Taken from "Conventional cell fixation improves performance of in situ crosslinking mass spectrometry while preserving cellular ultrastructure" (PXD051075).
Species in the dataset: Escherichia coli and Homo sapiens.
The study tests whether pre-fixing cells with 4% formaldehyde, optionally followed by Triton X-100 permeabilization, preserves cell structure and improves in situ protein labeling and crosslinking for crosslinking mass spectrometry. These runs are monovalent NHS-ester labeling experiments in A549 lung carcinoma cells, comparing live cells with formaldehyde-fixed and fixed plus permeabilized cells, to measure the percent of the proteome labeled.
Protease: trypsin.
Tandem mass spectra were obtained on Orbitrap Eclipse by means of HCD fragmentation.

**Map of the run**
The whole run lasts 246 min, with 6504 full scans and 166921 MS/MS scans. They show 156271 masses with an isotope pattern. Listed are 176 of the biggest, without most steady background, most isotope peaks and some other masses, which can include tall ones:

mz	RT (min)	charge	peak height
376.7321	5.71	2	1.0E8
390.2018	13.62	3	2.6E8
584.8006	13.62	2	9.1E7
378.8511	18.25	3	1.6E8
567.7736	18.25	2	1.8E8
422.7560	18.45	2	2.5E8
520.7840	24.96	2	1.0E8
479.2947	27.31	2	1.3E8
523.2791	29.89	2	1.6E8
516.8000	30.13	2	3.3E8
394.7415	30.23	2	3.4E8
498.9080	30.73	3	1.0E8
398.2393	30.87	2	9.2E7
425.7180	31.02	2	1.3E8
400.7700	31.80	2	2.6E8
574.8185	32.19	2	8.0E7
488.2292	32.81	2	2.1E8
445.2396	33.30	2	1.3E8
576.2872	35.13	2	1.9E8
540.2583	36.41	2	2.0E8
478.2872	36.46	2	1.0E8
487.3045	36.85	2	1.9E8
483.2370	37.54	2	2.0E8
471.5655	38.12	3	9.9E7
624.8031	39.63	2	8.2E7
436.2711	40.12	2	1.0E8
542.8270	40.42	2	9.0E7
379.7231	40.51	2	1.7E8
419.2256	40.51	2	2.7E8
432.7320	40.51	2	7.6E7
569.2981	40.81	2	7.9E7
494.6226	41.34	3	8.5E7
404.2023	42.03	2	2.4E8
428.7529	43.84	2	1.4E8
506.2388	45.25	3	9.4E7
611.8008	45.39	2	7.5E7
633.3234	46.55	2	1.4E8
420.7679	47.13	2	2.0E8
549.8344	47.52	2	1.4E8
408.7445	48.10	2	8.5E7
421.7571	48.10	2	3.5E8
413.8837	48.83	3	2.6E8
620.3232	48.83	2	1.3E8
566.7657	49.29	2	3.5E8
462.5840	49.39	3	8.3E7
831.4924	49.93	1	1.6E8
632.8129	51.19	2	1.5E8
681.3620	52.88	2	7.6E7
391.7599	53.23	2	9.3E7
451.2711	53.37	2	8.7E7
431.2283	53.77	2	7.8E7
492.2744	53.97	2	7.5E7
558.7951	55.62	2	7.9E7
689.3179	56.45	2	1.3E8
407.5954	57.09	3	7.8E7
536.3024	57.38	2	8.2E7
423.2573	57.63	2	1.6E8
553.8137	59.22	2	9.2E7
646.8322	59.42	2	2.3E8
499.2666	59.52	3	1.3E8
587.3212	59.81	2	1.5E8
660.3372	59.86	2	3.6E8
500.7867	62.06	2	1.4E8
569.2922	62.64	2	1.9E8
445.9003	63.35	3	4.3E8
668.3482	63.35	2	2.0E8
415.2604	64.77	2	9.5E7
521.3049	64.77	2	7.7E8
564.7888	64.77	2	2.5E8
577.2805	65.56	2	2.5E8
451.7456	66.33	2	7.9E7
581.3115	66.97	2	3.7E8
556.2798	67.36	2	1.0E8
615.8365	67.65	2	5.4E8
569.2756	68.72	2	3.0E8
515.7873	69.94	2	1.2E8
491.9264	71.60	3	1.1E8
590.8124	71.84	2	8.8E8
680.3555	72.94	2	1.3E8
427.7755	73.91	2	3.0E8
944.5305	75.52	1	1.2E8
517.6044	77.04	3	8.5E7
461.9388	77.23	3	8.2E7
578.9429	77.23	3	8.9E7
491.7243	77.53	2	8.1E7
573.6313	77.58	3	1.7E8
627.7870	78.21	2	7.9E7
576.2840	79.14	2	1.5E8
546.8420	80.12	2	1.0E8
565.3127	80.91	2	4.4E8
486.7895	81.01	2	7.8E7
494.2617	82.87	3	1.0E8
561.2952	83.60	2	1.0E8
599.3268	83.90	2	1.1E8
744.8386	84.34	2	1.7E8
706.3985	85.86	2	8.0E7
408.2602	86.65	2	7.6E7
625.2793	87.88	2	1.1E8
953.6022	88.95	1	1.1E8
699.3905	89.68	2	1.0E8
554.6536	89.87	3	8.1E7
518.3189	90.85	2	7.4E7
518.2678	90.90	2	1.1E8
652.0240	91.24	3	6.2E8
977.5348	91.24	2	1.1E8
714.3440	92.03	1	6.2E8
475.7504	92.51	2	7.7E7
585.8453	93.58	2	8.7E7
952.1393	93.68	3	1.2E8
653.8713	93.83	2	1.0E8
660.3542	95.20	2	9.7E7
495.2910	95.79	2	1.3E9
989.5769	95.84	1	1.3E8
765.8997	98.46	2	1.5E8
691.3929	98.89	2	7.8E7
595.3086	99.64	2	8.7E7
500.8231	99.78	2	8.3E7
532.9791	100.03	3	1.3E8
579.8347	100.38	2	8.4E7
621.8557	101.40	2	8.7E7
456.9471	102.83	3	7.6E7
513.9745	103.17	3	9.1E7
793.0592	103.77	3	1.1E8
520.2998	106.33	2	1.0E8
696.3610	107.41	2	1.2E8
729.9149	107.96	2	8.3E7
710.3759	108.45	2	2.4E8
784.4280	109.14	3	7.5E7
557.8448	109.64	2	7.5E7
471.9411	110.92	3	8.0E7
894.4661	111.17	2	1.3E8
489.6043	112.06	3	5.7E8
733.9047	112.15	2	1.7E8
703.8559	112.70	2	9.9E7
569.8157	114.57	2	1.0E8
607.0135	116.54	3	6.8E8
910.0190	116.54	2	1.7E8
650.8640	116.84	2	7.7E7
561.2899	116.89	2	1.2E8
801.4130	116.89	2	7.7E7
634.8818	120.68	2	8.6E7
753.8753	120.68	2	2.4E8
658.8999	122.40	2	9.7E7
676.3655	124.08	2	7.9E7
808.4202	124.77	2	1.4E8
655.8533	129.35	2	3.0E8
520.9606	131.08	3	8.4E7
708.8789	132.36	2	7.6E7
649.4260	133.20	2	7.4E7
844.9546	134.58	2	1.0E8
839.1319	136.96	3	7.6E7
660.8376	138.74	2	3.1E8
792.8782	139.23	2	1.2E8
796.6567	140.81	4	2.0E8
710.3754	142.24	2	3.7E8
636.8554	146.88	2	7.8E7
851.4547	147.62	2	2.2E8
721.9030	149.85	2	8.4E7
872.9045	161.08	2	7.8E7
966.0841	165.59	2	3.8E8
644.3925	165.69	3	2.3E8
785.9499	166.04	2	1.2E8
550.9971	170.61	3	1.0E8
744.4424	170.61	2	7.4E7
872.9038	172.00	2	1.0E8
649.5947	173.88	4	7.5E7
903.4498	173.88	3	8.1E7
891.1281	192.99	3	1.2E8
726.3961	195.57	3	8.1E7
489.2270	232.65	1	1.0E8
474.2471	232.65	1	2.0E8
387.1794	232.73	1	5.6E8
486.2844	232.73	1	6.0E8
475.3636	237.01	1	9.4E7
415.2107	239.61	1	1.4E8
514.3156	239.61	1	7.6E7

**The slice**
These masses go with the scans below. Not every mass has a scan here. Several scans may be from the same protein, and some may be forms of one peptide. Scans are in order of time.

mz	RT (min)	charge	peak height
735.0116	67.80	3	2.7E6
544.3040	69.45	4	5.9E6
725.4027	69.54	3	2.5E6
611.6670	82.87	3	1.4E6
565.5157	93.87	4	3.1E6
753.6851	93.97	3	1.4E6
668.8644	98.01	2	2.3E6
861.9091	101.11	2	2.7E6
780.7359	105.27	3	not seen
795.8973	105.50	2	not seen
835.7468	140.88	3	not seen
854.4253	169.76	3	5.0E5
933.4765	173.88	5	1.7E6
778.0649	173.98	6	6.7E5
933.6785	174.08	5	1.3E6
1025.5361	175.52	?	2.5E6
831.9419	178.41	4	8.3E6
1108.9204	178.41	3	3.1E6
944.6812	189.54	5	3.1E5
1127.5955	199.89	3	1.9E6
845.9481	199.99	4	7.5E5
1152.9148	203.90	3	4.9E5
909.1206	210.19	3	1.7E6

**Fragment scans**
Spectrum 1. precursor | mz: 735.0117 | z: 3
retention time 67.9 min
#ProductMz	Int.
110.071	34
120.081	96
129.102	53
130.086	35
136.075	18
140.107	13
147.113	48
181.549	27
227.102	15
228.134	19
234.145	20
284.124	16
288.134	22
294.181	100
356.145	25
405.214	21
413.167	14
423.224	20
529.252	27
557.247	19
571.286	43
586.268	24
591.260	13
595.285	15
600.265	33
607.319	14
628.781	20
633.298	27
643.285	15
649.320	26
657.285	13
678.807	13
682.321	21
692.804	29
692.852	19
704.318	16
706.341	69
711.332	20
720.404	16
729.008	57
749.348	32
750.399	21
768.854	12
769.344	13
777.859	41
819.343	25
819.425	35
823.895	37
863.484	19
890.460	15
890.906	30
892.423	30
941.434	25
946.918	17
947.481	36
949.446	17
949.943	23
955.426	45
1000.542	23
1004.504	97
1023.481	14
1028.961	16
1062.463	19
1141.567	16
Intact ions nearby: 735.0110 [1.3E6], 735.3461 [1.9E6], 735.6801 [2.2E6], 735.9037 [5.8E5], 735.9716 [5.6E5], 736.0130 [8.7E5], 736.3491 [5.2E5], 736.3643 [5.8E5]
Interpreted peaks: 147.11: y1+, 294.18: y2+, 423.22: y3+, 649.32: y5+, 706.34: y6+, 819.43: y7+, 890.46: y8+, 947.48: y9+, 1004.50: y10+, 1141.57: y11+, 571.29: y11++, 692.85: y13++, 823.90: y15++, 892.42: y16++, 949.45: y17++, 633.30: y17+++, 682.32: y18+++, 711.33: y19+++, 557.25: b5+, 704.32: b6+, 819.34: b7+, 1062.46: b9+, 600.27: b10++, 628.78: b11++, 657.29: b12++, 692.80: b13++, 749.35: b14++, 777.86: b15++, 890.91: b17++, 955.43: b18++, 1028.96: b19++, 129.10: y1-H2O+, 130.09: y1-NH3+, 405.21: y3-H2O+, 288.13: b3-H2O+, 591.26: b10-H2O++, 768.85: b15-H2O++, 769.34: b15-NH3++, 946.92: b18-NH3++, 529.25: a5+, 729.01: parent-H2O+++, 227.10: PE internal, 284.12: GPE internal, 356.15: PEE internal, 413.17: GPEE internal, 110.07: imm H, 120.08: imm F, 949.94: y17++ M+1
Proposed sequence: ASFNHFDKDHGGALGPEEFK (very high, 99%)
From: Alpha-actinin-4 (ACTN4, O43707)

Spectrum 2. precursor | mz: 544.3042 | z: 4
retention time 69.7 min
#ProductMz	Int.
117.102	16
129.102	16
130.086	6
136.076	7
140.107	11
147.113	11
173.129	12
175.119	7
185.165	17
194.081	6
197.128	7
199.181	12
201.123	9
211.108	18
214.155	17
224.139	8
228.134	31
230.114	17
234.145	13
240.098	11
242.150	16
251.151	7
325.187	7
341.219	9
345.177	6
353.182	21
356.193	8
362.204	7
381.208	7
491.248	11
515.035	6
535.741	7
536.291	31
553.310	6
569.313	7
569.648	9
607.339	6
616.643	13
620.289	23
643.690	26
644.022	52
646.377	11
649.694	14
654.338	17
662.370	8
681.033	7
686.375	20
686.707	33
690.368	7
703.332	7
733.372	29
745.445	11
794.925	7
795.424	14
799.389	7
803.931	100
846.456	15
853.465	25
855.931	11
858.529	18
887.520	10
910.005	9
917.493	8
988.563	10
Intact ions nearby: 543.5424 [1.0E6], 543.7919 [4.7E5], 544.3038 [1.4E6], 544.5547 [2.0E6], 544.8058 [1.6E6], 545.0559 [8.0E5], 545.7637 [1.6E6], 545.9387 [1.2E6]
Interpreted peaks: 147.11: y1+, 234.15: y2+, 362.20: y3+, 491.25: y4+, 620.29: y5+, 733.37: y6+, 846.46: y7+, 917.49: y8+, 803.93: y13++, 536.29: y13+++, 853.47: y14++, 569.31: y14+++, 910.01: y15++, 649.69: y16+++, 228.13: b2+, 356.19: b3+, 129.10: y1-H2O+, 130.09: y1-NH3+, 345.18: y3-NH3+, 654.34: y11-H2O++, 794.93: y13-H2O++, 795.42: y13-NH3++, 211.11: b2-NH3+, 197.13: VP internal, 214.16: QL-CO internal, 242.15: QL internal, 341.22: QLV internal, 553.31: PK[Propionyl]RD internal, 690.37: PK[Propionyl]RDH internal, 569.65: y14+++ M+1
Proposed sequence: VQQLVPK[Propionyl]RDHALLEEQSK (high, 85%)
From: Alpha-actinin-4 (ACTN4, O43707)

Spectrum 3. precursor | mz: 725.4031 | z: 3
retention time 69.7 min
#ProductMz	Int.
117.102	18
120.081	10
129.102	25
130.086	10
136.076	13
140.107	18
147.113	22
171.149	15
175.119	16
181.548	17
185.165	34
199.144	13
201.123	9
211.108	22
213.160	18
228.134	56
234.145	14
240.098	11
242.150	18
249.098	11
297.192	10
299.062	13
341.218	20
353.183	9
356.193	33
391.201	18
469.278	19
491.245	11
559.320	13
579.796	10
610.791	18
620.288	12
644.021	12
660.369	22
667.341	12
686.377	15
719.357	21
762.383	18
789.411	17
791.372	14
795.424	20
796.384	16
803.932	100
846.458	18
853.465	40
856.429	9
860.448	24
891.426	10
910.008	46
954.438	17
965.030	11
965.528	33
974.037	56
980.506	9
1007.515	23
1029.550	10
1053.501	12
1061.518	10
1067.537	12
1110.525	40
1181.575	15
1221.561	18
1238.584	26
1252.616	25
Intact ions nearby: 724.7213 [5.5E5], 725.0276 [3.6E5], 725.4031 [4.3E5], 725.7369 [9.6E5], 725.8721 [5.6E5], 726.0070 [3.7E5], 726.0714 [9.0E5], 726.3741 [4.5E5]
Same neutral mass as scan 2, at another charge and at about the same time. Recurring here: that scan's y1+, y2+, y4+, y5+, y7+, y13++, y14++ and y15++.
Interpreted peaks: 147.11: y1+, 234.15: y2+, 491.25: y4+, 620.29: y5+, 846.46: y7+, 803.93: y13++, 853.47: y14++, 910.01: y15++, 974.04: y16++, 228.13: b2+, 356.19: b3+, 469.28: b4+, 129.10: y1-H2O+, 130.09: y1-NH3+, 795.42: y13-NH3++, 965.03: y16-H2O++, 965.53: y16-NH3++, 1029.55: y17-NH3++, 211.11: b2-NH3+, 185.17: LV-CO internal, 213.16: LV internal, 242.15: QL internal, 341.22: QLV internal
Proposed sequence: VQQLVPK[Propionyl]RDHALLEEQSK (moderate, 80%)
From: Alpha-actinin-4 (ACTN4, O43707), if the peptide is right

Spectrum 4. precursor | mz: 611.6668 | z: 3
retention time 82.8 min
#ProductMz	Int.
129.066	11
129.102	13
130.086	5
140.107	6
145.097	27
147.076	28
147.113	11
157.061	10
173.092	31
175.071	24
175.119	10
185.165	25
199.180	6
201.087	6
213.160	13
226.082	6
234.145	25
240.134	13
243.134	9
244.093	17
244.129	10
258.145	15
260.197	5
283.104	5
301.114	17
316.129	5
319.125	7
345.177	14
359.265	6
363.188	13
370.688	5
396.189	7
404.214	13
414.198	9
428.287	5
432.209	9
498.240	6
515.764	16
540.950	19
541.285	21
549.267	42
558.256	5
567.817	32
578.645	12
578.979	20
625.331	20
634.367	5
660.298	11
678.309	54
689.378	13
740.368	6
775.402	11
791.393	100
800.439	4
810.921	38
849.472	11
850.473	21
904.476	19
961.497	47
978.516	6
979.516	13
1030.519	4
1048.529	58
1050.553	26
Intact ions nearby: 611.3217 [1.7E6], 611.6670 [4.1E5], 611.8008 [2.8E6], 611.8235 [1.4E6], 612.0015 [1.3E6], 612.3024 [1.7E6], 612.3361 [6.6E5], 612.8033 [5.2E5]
Interpreted peaks: 175.12: y1+, 567.82: y9++, 625.33: y10++, 689.38: y11++, 775.40: y13++, 810.92: y14++, 540.95: y14+++, 578.65: y15+++, 213.16: b2+, 185.17: a2+, 541.29: y14+++ M+1, 578.98: y15+++ M+1
Proposed sequence: VLAGDKN[Deamidated]FITAEELRR (high, 90%)
From: Alpha-actinin-4 (ACTN4, O43707)

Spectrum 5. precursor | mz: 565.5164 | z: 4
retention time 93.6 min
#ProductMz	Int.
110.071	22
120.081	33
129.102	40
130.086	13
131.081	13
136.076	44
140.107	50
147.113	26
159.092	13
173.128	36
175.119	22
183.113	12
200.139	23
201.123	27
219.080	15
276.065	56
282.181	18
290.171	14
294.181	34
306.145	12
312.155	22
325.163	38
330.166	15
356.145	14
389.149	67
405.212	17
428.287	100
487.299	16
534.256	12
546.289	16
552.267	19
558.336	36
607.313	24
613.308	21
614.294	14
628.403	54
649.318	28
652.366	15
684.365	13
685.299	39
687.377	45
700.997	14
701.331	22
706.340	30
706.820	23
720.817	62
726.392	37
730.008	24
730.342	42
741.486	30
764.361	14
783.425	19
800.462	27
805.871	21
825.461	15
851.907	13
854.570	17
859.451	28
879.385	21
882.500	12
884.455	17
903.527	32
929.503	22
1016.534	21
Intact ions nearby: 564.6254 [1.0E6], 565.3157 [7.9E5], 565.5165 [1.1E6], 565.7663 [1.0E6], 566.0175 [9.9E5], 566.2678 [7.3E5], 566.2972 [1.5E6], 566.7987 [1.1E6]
Against scan 1, this peptide measures about 56.02 Da heavier. The peaks in common include scan 1's y1+, y2+, y5+ and y6+. Shifted by that mass, divided by the ion's charge: scan 1's b12++ to 685.30, b13++ to 720.82, b15++ to 805.87, y15++ to 851.91, y18+++ to 701.00.
Interpreted peaks: 147.11: y1+, 294.18: y2+, 552.27: y4+, 649.32: y5+, 325.16: y5++, 706.34: y6+, 851.91: y15++, 701.00: y18+++, 730.01: y19+++, 306.15: b3+, 685.30: b12++, 720.82: b13++, 805.87: b15++, 129.10: y1-H2O+, 130.09: y1-NH3+, 405.21: y3-H2O+, 534.26: y4-H2O+, 131.08: a2+, 356.15: PEE internal, 110.07: imm H, 120.08: imm F, 701.33: y18+++ M+1, 730.34: y19+++ M+1
Proposed sequence: ASFNHFDK[Propionyl]DHGGALGPEEFK (moderate, 80%)
From: Alpha-actinin-4 (ACTN4, O43707), if the peptide is right

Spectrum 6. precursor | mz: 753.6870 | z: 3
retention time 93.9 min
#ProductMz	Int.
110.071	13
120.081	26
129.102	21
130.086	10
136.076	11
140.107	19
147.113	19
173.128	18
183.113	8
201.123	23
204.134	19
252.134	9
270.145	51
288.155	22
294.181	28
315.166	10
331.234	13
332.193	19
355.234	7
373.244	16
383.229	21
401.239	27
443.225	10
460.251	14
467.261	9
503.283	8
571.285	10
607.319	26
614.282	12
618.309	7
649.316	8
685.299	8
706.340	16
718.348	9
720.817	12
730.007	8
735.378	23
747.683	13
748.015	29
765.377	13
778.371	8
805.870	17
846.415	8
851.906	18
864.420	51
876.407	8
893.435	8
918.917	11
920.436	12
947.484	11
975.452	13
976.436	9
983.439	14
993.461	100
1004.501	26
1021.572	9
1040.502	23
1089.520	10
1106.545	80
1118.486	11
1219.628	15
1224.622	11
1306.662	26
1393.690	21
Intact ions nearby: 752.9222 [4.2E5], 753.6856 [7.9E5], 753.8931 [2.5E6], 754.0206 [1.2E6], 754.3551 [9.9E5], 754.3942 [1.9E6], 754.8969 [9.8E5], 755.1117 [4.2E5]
Relative to scan 1, the neutral mass is about 56.03 Da heavier. Recurring here: scan 1's y1+, y2+, y5+, y6+, y9+, y10+ and y11++. Moved by the same mass, divided by the ion's charge: scan 1's b9+ to 1118.49, b12++ to 685.30, b13++ to 720.82, b15++ to 805.87, b17++ to 918.92.
Interpreted peaks: 147.11: y1+, 294.18: y2+, 649.32: y5+, 706.34: y6+, 947.48: y9+, 1004.50: y10+, 571.29: y11++, 778.37: y14++, 851.91: y15++, 920.44: y16++, 730.01: y19+++, 1118.49: b9+, 685.30: b12++, 720.82: b13++, 805.87: b15++, 918.92: b17++, 983.44: b18++, 129.10: y1-H2O+, 130.09: y1-NH3+, 747.68: parent-H2O+++, 748.02: parent-NH3+++, 110.07: imm H, 120.08: imm F
Proposed sequence: ASFNHFDK[Propionyl]DHGGALGPEEFK (high, 85%)
From: Alpha-actinin-4 (ACTN4, O43707)

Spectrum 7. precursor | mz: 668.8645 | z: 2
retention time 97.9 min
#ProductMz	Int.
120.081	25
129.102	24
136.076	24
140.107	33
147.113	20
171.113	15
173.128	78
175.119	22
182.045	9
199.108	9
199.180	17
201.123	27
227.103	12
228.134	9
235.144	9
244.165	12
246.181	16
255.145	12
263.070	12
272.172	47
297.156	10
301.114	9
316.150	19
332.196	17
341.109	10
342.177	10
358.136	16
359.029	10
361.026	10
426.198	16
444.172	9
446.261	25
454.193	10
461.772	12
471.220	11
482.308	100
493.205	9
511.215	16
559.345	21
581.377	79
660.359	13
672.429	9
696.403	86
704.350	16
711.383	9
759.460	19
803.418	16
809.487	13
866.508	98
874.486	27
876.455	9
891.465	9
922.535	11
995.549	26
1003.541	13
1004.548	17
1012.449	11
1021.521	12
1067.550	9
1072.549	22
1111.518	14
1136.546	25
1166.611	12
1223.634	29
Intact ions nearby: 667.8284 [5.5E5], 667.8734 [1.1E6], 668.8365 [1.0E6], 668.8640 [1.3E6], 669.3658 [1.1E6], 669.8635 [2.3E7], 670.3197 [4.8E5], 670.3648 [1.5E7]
Interpreted peaks: 175.12: y1+, 272.17: y2+, 482.31: y4+, 581.38: y5+, 696.40: y6+, 809.49: y7+, 866.51: y8+, 995.55: y9+, 1166.61: y11+, 1223.63: y12+, 171.11: b2+, 228.13: b3+, 342.18: b4+, 471.22: b5+, 255.15: y2-NH3+, 454.19: b5-NH3+, 511.22: b6-NH3+, 301.11: GNE internal, 358.14: GGNE internal
Proposed sequence: IGGNEGIDVPIPR (very high, 99%)
From: Far upstream element-binding protein 1 (FUBP1, Q96AE4)
Further peaks fit a co-eluting peptide: SLDM[Oxidation]DSIIAEVK, 2+, precursor 668.84. Ions: 147.11: y1+, 201.12: b2+, 246.18: y2+, 316.15: b3+, 446.26: y4+, 559.35: y5+, 672.43: y6+, 759.46: y7+, 874.49: y8+, 1021.52: y9+, 1136.55: y10+

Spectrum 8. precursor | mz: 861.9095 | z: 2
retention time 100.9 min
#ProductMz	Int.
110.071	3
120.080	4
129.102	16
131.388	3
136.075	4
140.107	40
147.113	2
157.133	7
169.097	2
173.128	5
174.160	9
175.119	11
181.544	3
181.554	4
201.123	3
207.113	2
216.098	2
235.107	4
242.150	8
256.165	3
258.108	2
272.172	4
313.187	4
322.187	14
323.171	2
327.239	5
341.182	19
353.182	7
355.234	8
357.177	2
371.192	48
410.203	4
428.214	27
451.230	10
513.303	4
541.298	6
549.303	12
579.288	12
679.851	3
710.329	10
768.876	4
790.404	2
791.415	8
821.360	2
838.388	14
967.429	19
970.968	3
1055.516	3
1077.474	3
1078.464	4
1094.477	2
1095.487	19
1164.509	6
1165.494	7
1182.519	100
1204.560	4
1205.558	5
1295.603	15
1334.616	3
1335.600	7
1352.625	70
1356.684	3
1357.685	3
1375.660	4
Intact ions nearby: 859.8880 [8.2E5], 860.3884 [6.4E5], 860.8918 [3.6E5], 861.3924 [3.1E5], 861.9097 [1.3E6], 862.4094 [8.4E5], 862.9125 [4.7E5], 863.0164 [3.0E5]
Interpreted peaks: 175.12: y1+, 322.19: y2+, 451.23: y3+, 579.29: y4+, 710.33: y5+, 838.39: y6+, 967.43: y7+, 1095.49: y8+, 1182.52: y9+, 1295.60: y10+, 1352.63: y11+, 768.88: y12++, 371.19: b3+, 428.21: b4+, 541.30: b5+, 821.36: y6-NH3+, 1077.47: y8-H2O+, 1078.46: y8-NH3+, 1164.51: y9-H2O+, 1165.49: y9-NH3+, 1334.62: y11-H2O+, 1335.60: y11-NH3+, 353.18: b3-H2O+, 410.20: b4-H2O+, 513.30: a5+, 173.13: IS-CO internal, 201.12: IS internal, 216.10: SQ internal, 242.15: K[Propionyl]G internal, 256.17: AK[Propionyl] internal, 258.11: QE internal, 313.19: AK[Propionyl]G internal, 355.23: K[Propionyl]GI internal, 120.08: imm F
Proposed sequence: DAK[Propionyl]GISQEQMQEFR (high, 90%)
From: Alpha-actinin-4 (ACTN4, O43707)

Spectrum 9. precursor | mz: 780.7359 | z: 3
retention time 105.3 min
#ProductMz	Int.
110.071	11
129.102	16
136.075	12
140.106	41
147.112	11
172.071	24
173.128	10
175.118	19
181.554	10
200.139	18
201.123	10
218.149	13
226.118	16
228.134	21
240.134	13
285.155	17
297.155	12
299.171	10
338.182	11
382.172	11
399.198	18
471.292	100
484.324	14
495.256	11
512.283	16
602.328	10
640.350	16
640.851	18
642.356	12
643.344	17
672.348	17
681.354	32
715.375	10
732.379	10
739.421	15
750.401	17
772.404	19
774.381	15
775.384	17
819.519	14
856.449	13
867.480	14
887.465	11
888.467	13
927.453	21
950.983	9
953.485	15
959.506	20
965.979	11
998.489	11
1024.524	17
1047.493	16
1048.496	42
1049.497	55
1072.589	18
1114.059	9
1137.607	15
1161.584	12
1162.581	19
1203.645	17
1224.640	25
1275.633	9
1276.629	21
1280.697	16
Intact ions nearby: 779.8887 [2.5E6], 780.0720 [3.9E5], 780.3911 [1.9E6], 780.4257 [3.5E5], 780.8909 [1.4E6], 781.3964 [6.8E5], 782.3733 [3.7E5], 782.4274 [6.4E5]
Interpreted peaks: 175.12: y1+, 715.38: y7+, 927.45: y9+, 998.49: y10+, 774.38: parent-H2O+++
Proposed sequence: IQQESGC[Carbamidomethyl]K[Propionyl]IQIAPDSGGLPER isolated at M+1 (low, 40%) or LYDNHAGKSPNFQQPRPDKK (very low, 10%)
From: Far upstream element-binding protein 1 (FUBP1, Q96AE4), if the peptide is right

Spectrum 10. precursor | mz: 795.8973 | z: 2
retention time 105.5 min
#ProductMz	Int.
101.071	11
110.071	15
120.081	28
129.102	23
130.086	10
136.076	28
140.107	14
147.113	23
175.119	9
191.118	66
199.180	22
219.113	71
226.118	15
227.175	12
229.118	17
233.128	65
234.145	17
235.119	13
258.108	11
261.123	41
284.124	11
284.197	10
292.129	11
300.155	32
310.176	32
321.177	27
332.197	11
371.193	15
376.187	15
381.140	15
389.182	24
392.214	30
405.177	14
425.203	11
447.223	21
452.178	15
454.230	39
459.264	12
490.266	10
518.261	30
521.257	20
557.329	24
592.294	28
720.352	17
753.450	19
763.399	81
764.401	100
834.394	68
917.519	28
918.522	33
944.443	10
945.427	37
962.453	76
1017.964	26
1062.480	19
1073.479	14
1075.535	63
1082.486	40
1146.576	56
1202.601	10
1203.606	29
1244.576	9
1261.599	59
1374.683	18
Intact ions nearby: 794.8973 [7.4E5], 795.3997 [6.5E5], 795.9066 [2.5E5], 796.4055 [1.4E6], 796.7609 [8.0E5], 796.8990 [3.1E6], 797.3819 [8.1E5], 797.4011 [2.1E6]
Interpreted peaks: 147.11: y1+, 310.18: y2+, 425.20: y3+, 763.40: y7+, 1202.60: y12+, 261.12: b2+, 389.18: b3+, 129.10: y1-H2O+, 130.09: y1-NH3+, 521.26: y4-NH3+, 592.29: y5-NH3+, 233.13: a2+, 226.12: PGA internal, 284.12: PDA internal, 300.16: ALD internal, 454.23: PGALD internal, 101.07: imm Q, 136.08: imm Y
Proposed sequence: PYQGPDAVPGALDYK (moderate, 65%)
From: Alpha-actinin-4 (ACTN4, O43707), if the peptide is right

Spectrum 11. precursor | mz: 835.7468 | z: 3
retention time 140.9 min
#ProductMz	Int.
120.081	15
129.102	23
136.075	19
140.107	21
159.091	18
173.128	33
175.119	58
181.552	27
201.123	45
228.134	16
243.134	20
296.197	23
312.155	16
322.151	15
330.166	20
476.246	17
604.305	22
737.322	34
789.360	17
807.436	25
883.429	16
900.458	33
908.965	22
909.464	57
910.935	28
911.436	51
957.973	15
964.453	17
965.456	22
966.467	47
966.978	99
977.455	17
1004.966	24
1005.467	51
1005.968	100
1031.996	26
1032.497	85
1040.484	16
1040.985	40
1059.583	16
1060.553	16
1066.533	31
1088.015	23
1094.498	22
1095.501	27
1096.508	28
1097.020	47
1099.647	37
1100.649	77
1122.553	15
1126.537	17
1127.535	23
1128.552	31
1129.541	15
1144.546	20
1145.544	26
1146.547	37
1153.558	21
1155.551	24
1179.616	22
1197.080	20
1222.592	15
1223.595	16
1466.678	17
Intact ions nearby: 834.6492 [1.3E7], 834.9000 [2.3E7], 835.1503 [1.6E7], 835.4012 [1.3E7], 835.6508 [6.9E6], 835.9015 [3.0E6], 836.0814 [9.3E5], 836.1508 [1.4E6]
Interpreted peaks: 175.12: y1+, 1060.55: y8+, 908.97: y15++, 966.47: y16++, 1032.00: y17++, 1096.51: y18++, 201.12: b2+, 1144.55: y19-NH3++, 296.20: b3-H2O+, 173.13: a2+, 312.16: SIE-H2O internal, 330.17: SIE internal, 136.08: imm Y, 966.98: y16++ M+1
Proposed sequence: ISIEMN[Deamidated]GTLEDQLSHLKQYER (high, 90%)
From: Alpha-actinin-4 (ACTN4, O43707)

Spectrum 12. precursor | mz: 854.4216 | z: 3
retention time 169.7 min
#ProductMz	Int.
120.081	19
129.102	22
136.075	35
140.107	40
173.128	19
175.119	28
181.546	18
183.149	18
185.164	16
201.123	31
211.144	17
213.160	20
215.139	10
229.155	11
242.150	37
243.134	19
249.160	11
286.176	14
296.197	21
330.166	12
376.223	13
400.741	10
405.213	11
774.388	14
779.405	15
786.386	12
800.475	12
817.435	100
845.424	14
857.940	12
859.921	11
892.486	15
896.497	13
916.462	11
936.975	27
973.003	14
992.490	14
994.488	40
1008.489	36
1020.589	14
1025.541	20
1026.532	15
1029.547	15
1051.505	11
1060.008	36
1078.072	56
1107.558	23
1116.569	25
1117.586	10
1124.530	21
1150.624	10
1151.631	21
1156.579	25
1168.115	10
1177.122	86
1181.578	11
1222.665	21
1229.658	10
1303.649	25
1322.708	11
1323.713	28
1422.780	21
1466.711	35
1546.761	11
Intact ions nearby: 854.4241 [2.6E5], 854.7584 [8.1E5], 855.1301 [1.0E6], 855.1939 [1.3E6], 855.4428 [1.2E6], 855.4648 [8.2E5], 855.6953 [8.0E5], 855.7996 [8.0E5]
Interpreted peaks: 175.12: y1+, 779.41: y5+, 892.49: y6+, 1029.55: y7+, 1116.57: y8+, 1229.66: y9+, 857.94: y13++, 936.98: y15++, 994.49: y16++, 1060.01: y17++, 1124.53: y18++, 201.12: b2+, 296.20: b3-H2O+, 173.13: a2+, 330.17: SIE internal, 136.08: imm Y
Proposed sequence: ISIEMN[Deamidated]GTLEDQLSHLK[Propionyl]QYER (low, 40%)
From: Alpha-actinin-4 (ACTN4, O43707), if the peptide is right

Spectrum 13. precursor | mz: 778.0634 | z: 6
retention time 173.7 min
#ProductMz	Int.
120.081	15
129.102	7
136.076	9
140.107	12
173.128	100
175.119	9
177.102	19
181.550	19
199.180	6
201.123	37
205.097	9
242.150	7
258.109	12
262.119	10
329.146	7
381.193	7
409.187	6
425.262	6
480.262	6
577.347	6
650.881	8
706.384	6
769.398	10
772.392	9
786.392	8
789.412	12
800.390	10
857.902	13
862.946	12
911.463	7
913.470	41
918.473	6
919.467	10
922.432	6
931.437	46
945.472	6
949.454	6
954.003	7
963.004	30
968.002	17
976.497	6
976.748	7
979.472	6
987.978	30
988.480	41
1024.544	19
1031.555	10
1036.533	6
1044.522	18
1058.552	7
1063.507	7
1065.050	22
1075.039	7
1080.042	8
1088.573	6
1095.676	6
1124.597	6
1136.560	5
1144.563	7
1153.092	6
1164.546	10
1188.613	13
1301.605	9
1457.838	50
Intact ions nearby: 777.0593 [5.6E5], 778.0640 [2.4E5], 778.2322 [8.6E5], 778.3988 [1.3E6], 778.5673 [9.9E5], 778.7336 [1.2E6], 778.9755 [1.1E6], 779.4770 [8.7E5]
Interpreted peaks: 175.12: y1+, 425.26: y3+, 786.39: y6+, 949.45: y7+, 1063.51: y8+, 1164.55: y9+, 1301.61: y10+, 800.39: y12++, 857.90: y13++, 931.44: y14++, 987.98: y15++, 1044.52: y16++, 1080.04: y17++, 1144.56: y18++, 201.12: b2+, 706.38: b6+, 1124.60: b19++, 922.43: y14-H2O++, 979.47: y15-NH3++, 173.13: a2+, 242.15: QL internal, 258.11: EQ internal, 329.15: QEA internal, 120.08: imm F, 136.08: imm Y, 988.48: y15++ M+1
Proposed sequence: SIVDYKPNLDLLEQQHQLIQEALIFDNK[Propionyl]HTNYTMEHIR (low, 40%)
From: Alpha-actinin-4 (ACTN4, O43707), if the peptide is right

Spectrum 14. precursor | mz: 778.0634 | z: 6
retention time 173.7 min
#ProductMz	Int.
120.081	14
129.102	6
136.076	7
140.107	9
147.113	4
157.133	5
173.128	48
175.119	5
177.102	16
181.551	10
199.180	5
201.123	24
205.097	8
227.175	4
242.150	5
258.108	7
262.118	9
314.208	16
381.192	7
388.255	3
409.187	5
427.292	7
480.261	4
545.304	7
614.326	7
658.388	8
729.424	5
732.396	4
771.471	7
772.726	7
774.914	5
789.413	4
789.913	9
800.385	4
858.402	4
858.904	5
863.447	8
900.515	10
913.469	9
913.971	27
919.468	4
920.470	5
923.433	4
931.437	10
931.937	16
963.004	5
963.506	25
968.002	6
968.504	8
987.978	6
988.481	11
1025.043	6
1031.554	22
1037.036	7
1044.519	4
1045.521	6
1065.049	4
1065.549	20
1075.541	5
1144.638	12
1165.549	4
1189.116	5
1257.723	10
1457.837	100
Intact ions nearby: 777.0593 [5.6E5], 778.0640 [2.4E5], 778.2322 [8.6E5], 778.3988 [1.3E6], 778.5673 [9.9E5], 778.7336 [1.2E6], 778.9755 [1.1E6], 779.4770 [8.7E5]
Interpreted peaks: 175.12: y1+, 800.39: y12++, 931.44: y14++, 987.98: y15++, 1044.52: y16++, 201.12: b2+, 173.13: a2+, 120.08: imm F, 136.08: imm Y, 931.94: y14++ M+1, 988.48: y15++ M+1
Proposed sequence: SIVDYKPNLDLLEQQHQLIQEALIFDNK[Propionyl]HTNYTMEHIR (very low, 35%)
From: Alpha-actinin-4 (ACTN4, O43707), if the peptide is right

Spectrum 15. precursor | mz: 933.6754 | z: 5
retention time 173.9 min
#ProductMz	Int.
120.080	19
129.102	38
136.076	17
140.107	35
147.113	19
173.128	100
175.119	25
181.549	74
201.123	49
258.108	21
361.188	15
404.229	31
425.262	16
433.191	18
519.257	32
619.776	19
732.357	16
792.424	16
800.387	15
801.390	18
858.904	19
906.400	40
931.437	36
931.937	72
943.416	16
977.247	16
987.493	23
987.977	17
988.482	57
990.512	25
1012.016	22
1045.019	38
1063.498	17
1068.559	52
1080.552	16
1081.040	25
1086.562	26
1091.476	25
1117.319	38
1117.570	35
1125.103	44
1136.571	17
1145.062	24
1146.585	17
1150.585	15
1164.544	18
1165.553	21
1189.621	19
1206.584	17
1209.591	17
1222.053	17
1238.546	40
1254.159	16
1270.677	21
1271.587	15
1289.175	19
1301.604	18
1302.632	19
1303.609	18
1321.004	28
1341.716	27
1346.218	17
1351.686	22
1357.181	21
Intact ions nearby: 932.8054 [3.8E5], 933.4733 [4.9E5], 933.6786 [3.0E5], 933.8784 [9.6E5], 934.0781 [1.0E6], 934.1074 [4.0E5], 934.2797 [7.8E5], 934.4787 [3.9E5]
Interpreted peaks: 175.12: y1+, 425.26: y3+, 1063.50: y8+, 1164.54: y9+, 1301.60: y10+, 931.94: y14++, 988.48: y15++, 1045.02: y16++, 1080.55: y17++, 1145.06: y18++, 201.12: b2+, 931.44: y7-H2O+, 173.13: a2+, 120.08: imm F, 136.08: imm Y, 1165.55: y9+ M+1
Proposed sequence: SIVDYKPNLDLLEQQHQLIQEALIFDNK[Carbamidomethyl]HTNYTMEHIR (very low, 30%) or SIVDYKPNLDLLEQQHQLIQEALIFD[Carbamidomethyl]NKHTNYTMEHIR (very low, 5%)
From: Alpha-actinin-4 (ACTN4, O43707), if the peptide is right

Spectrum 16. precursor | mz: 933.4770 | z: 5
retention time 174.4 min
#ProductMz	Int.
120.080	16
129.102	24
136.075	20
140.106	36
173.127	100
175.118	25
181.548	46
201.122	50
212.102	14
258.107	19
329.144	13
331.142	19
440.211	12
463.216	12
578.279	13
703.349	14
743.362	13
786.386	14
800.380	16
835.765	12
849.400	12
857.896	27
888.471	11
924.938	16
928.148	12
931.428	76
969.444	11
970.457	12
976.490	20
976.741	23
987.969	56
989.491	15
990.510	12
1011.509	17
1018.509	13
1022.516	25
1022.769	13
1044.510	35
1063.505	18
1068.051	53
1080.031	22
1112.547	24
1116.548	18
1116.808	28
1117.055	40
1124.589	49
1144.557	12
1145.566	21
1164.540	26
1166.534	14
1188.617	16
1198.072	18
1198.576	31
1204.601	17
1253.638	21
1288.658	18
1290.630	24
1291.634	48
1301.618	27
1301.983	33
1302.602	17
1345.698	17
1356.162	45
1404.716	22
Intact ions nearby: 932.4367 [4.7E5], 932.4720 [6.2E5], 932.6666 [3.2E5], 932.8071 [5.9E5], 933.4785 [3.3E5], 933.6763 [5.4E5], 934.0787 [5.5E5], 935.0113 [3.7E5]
Interpreted peaks: 175.12: y1+, 786.39: y6+, 1164.54: y9+, 743.36: y11++, 800.38: y12++, 857.90: y13++, 931.43: y14++, 987.97: y15++, 1044.51: y16++, 1080.03: y17++, 1144.56: y18++, 201.12: b2+, 578.28: b5+, 1145.57: b10+, 1011.51: b17++, 1068.05: b18++, 1124.59: b19++, 1188.62: b20++, 835.77: b21+++, 1288.66: b22++, 173.13: a2+, 212.10: PN internal, 258.11: EQ internal, 329.14: QEA internal, 440.21: PNLD internal, 120.08: imm F, 136.08: imm Y
Proposed sequence: SIVDYKPNLDLLEQQHQLIQEALIFDNK[Propionyl]HTNYTMEHIR (high, 90%)
From: Alpha-actinin-4 (ACTN4, O43707)

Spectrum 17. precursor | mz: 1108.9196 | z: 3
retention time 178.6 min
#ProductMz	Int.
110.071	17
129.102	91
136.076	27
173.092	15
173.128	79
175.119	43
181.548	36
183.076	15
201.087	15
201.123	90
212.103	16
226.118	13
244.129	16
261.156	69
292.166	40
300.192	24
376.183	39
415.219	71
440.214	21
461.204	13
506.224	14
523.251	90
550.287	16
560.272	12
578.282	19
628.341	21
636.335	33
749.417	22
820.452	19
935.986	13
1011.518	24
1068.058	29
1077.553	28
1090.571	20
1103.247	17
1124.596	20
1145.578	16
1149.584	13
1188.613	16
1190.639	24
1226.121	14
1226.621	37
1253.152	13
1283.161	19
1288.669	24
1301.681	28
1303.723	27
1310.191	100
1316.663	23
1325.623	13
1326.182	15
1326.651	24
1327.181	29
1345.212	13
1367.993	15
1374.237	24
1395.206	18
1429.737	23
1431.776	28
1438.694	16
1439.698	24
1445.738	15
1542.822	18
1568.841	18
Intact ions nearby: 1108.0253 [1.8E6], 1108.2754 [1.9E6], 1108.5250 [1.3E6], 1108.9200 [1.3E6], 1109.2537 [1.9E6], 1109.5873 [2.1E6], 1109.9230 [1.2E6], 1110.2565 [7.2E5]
Compared with scan 16, the neutral mass is about 1338.61 Da lighter. Shared peaks include scan 16's b2+, b5+, b10+, b17++, b18++, b19++ and b22++.
Interpreted peaks: 261.16: y2+, 376.18: y3+, 523.25: y4+, 636.34: y5+, 749.42: y6+, 820.45: y7+, 1077.55: y9+, 1190.64: y10+, 1303.72: y11+, 1431.78: y12+, 1568.84: y13+, 1310.19: y22++, 1374.24: y23++, 201.12: b2+, 300.19: b3+, 415.22: b4+, 578.28: b5+, 1145.58: b10+, 1011.52: b17++, 1068.06: b18++, 1124.60: b19++, 1253.15: b21++, 1288.67: b22++, 1345.21: b23++, 129.10: y1-H2O+, 244.13: y2-NH3+, 506.22: y4-NH3+, 1301.68: y22-NH3++, 560.27: b5-H2O+, 173.13: a2+, 550.29: a5+, 1103.25: parent-NH3+++, 173.09: EA-CO internal, 183.08: EA-H2O internal, 201.09: EA internal, 212.10: PN internal, 292.17: YK internal, 440.21: PNLD internal, 110.07: imm H, 136.08: imm Y
Proposed sequence: SIVDYKPNLDLLEQQHQLIQEALIFDNK (very high, 99%)
From: Alpha-actinin-4 (ACTN4, O43707)

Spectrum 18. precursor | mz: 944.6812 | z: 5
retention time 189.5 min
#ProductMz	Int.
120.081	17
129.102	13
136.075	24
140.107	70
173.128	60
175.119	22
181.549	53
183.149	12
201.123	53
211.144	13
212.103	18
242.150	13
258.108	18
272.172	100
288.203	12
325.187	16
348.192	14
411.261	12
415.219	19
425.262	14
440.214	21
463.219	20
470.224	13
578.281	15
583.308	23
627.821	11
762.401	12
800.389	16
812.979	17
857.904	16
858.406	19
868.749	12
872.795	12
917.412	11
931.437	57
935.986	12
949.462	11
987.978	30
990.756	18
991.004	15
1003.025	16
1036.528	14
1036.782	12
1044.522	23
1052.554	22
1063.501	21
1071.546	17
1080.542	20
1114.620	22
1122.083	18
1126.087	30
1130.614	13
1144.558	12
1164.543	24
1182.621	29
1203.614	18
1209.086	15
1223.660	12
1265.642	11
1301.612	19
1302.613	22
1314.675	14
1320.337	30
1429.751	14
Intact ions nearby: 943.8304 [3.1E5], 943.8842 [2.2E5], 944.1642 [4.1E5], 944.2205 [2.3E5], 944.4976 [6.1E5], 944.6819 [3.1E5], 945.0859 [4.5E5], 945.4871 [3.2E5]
Interpreted peaks: 175.12: y1+, 288.20: y2+, 425.26: y3+, 949.46: y7+, 1063.50: y8+, 1164.54: y9+, 1301.61: y10+, 800.39: y12++, 857.90: y13++, 931.44: y14++, 987.98: y15++, 1044.52: y16++, 1144.56: y18++, 201.12: b2+, 415.22: b4+, 578.28: b5+, 762.40: b6+, 173.13: a2+, 325.19: PNL internal, 440.21: PNLD internal, 463.22: DYK[Propionyl] internal, 120.08: imm F, 136.08: imm Y, 858.41: y13++ M+1, 1302.61: y10+ M+1
Proposed sequence: SIVDYK[Propionyl]PNLDLLEQQHQLIQEALIFDNK[Propionyl]HTNYTMEHIR (low, 40%)
From: Alpha-actinin-4 (ACTN4, O43707), if the peptide is right

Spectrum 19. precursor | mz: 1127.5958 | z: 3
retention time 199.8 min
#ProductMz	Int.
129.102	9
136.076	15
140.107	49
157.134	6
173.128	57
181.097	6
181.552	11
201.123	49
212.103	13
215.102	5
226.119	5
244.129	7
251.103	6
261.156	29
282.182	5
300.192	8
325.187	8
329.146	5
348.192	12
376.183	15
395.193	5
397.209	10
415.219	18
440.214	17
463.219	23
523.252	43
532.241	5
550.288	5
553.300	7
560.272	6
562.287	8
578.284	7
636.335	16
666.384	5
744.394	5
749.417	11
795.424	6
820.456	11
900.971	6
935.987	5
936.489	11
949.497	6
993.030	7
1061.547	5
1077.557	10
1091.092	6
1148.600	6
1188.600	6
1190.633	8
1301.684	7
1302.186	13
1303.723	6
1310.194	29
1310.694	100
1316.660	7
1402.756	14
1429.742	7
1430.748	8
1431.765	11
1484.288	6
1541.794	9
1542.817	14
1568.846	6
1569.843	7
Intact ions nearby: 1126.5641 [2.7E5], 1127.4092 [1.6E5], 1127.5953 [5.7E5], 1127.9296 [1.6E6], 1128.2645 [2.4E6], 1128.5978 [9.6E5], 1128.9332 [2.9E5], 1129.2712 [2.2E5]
Compared with scan 17, this peptide measures about 56.03 Da heavier. Shared peaks include scan 17's y5+, y6+, y7+, y9+, y10+, y11+, y13+ and y22++.
Interpreted peaks: 261.16: y2+, 376.18: y3+, 523.25: y4+, 636.34: y5+, 749.42: y6+, 820.46: y7+, 949.50: y8+, 1077.56: y9+, 1190.63: y10+, 1303.72: y11+, 1568.85: y13+, 1310.19: y22++, 201.12: b2+, 300.19: b3+, 415.22: b4+, 578.28: b5+, 129.10: y1-H2O+, 244.13: y2-NH3+, 1301.68: y22-NH3++, 282.18: b3-H2O+, 397.21: b4-H2O+, 560.27: b5-H2O+, 744.39: b6-H2O+, 173.13: a2+, 550.29: a5+, 212.10: PN internal, 215.10: VD internal, 325.19: PNL internal, 329.15: QEA internal, 348.19: YK[Propionyl] internal, 440.21: PNLD internal, 463.22: DYK[Propionyl] internal, 553.30: PNLDL internal, 562.29: VDYK[Propionyl] internal, 666.38: PNLDLL internal, 136.08: imm Y, 1302.19: y22-NH3++ M+1, 1569.84: y13+ M+1
Proposed sequence: SIVDYK[Propionyl]PNLDLLEQQHQLIQEALIFDNK (high, 90%)
From: Alpha-actinin-4 (ACTN4, O43707)

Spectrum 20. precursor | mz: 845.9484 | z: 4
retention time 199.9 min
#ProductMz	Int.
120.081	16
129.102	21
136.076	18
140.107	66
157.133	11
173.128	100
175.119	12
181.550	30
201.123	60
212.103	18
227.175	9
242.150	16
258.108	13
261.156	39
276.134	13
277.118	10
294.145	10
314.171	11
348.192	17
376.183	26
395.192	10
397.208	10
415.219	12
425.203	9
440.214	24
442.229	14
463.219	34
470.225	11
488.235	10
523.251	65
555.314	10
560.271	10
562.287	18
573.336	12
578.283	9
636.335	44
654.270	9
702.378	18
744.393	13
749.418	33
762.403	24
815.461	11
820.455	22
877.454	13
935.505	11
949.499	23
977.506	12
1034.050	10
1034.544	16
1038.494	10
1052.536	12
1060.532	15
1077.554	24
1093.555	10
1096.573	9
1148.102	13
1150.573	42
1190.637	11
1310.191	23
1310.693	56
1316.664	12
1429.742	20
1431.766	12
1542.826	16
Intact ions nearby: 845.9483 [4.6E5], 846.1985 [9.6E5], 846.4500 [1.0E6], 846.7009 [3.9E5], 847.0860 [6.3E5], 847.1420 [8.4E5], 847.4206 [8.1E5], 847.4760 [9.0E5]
Same neutral mass as scan 19, at another charge and at about the same time. Shared peaks include that scan's y4+, y5+, y6+, y7+, y8+, y9+, y10+ and y22++.
Interpreted peaks: 261.16: y2+, 376.18: y3+, 523.25: y4+, 636.34: y5+, 749.42: y6+, 820.46: y7+, 949.50: y8+, 1077.55: y9+, 1190.64: y10+, 977.51: y16++, 1034.05: y17++, 1148.10: y19++, 1310.19: y22++, 201.12: b2+, 415.22: b4+, 578.28: b5+, 762.40: b6+, 129.10: y1-H2O+, 1060.53: y9-NH3+, 397.21: b4-H2O+, 560.27: b5-H2O+, 744.39: b6-H2O+, 173.13: a2+, 212.10: PN internal, 227.18: LL internal, 242.15: QL internal, 258.11: EQ internal, 314.17: EAL internal, 348.19: YK[Propionyl] internal, 440.21: PNLD internal, 442.23: IQEA internal, 463.22: DYK[Propionyl] internal, 562.29: VDYK[Propionyl] internal, 120.08: imm F, 136.08: imm Y, 1034.54: y17++ M+1, 1310.69: y22++ M+1
Proposed sequence: SIVDYK[Propionyl]PNLDLLEQQHQLIQEALIFDNK (high, 90%)
From: Alpha-actinin-4 (ACTN4, O43707)

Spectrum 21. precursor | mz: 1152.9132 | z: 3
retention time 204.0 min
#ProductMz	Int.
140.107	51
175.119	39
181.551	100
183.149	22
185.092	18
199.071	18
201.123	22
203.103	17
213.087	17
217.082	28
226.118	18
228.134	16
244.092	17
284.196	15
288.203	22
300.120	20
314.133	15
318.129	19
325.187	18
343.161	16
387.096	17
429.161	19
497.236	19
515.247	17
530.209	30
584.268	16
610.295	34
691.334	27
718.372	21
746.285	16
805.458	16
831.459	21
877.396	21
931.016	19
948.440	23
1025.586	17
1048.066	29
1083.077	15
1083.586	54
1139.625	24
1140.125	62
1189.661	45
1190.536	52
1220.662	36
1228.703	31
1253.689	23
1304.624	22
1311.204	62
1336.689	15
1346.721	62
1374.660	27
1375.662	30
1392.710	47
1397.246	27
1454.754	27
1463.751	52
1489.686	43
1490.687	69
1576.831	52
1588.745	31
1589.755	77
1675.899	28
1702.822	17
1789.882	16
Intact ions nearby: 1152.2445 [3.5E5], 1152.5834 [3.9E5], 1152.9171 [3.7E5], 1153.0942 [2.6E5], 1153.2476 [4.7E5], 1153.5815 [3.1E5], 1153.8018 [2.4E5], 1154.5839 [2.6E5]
Interpreted peaks: 175.12: y1+, 288.20: y2+, 718.37: y6+, 831.46: y7+, 1220.66: y10+, 1392.71: y12+, 1463.75: y13+, 1576.83: y14+, 1675.90: y15+, 1083.08: y19++, 1139.63: y20++, 1253.69: y22++, 1311.20: y23++, 1346.72: y24++, 1397.25: y25++, 1454.75: y26++, 213.09: b2-H2O+, 314.13: b3-H2O+, 429.16: b4-H2O+, 530.21: b5-H2O+, 746.29: b7-H2O+, 1304.62: b24-NH3++, 203.10: a2+, 244.09: AGD internal, 284.20: VIA internal, 300.12: TTD-H2O internal, 318.13: TTD internal, 1083.59: y19++ M+1, 1140.13: y20++ M+1
Proposed sequence: ETTDTDTADQ[Deamidated]VIASFK[Propionyl]VLAGDKNFITAEELR isolated at M+1 (very low, 35%)
From: Alpha-actinin-4 (ACTN4, O43707), if the peptide is right

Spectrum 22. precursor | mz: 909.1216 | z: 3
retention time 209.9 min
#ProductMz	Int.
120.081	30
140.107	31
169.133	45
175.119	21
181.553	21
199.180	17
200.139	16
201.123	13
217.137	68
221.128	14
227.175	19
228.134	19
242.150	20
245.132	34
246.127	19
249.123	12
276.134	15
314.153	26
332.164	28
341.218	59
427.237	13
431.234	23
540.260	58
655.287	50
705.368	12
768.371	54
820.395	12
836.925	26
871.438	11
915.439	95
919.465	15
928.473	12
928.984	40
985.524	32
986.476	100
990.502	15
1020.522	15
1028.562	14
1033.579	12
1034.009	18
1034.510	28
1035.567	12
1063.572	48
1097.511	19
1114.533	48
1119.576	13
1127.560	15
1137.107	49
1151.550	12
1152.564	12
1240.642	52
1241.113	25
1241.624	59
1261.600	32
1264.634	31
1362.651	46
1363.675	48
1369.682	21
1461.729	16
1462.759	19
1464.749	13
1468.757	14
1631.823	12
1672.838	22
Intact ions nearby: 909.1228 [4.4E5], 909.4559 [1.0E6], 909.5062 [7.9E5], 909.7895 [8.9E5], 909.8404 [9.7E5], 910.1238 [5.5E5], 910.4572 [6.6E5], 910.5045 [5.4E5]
Interpreted peaks: 175.12: y1+, 540.26: y4+, 655.29: y5+, 768.37: y6+, 915.44: y7+, 986.48: y8+, 1114.53: y9+, 1261.60: y10+, 1362.65: y11+, 1461.73: y12+, 1631.82: y14+, 1034.01: y18++, 1241.11: y22++, 245.13: b2+, 332.16: b3+, 1151.55: b11+, 1264.63: b12+, 1464.75: b14+, 1097.51: y9-NH3+, 314.15: b3-H2O+, 427.24: b4-H2O+, 217.14: a2+, 201.12: SL internal, 221.13: TF-CO internal, 249.12: TF internal, 276.13: FQ internal, 431.23: MSLV internal, 120.08: imm F, 1034.51: y18++ M+1, 1241.62: y22++ M+1
Proposed sequence: IMSLVDPNHSGLVTFQAFIDFMSR (very high, 99%)
From: Alpha-actinin-4 (ACTN4, O43707)

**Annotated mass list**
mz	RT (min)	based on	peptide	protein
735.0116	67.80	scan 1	ASFNHFDKDHGGALGPEEFK	ACTN4
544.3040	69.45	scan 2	VQQLVPK[Propionyl]RDHALLEEQSK	ACTN4
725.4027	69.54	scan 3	VQQLVPK[Propionyl]RDHALLEEQSK (uncertain)	ACTN4, if the peptide is right
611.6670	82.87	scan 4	VLAGDKN[Deamidated]FITAEELRR	ACTN4
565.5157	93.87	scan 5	ASFNHFDK[Propionyl]DHGGALGPEEFK (uncertain)	ACTN4, if the peptide is right
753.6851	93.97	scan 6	ASFNHFDK[Propionyl]DHGGALGPEEFK	ACTN4
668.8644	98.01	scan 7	IGGNEGIDVPIPR	FUBP1
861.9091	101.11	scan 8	DAK[Propionyl]GISQEQMQEFR	ACTN4
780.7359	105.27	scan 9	IQQESGC[Carbamidomethyl]K[Propionyl]IQIAPDSGGLPER isolated at M+1 (only a guess)	FUBP1, if the peptide is right
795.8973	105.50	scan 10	PYQGPDAVPGALDYK (uncertain)	ACTN4, if the peptide is right
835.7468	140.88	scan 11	ISIEMN[Deamidated]GTLEDQLSHLKQYER	ACTN4
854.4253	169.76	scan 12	ISIEMN[Deamidated]GTLEDQLSHLK[Propionyl]QYER (only a guess)	ACTN4, if the peptide is right
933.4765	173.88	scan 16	SIVDYKPNLDLLEQQHQLIQEALIFDNK[Propionyl]HTNYTMEHIR	ACTN4
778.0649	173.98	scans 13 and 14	SIVDYKPNLDLLEQQHQLIQEALIFDNK[Propionyl]HTNYTMEHIR (only a guess)	ACTN4, if the peptide is right
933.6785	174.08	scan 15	SIVDYKPNLDLLEQQHQLIQEALIFDNK[Carbamidomethyl]HTNYTMEHIR (only a guess)	ACTN4, if the peptide is right
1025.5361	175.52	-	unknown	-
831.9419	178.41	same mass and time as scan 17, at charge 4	SIVDYKPNLDLLEQQHQLIQEALIFDNK	ACTN4
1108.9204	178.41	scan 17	SIVDYKPNLDLLEQQHQLIQEALIFDNK	ACTN4
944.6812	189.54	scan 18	SIVDYK[Propionyl]PNLDLLEQQHQLIQEALIFDNK[Propionyl]HTNYTMEHIR (only a guess)	ACTN4, if the peptide is right
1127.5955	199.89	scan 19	SIVDYK[Propionyl]PNLDLLEQQHQLIQEALIFDNK	ACTN4
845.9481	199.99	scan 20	SIVDYK[Propionyl]PNLDLLEQQHQLIQEALIFDNK	ACTN4
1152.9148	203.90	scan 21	ETTDTDTADQ[Deamidated]VIASFK[Propionyl]VLAGDKNFITAEELR isolated at M+1 (only a guess)	ACTN4, if the peptide is right
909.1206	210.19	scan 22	IMSLVDPNHSGLVTFQAFIDFMSR	ACTN4

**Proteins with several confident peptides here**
- Scans 1, 2, 4, 6, 8, 11, 16, 17, 19, 20 and 22: 8 peptides of Alpha-actinin-4 (ACTN4, O43707). These scans cover residues 626-643, 675-733, 758-791, 814-837 and 854-869 of its 911 residues. Scans 3, 5, 10, 12, 13, 14, 15, 18 and 21 may belong here too.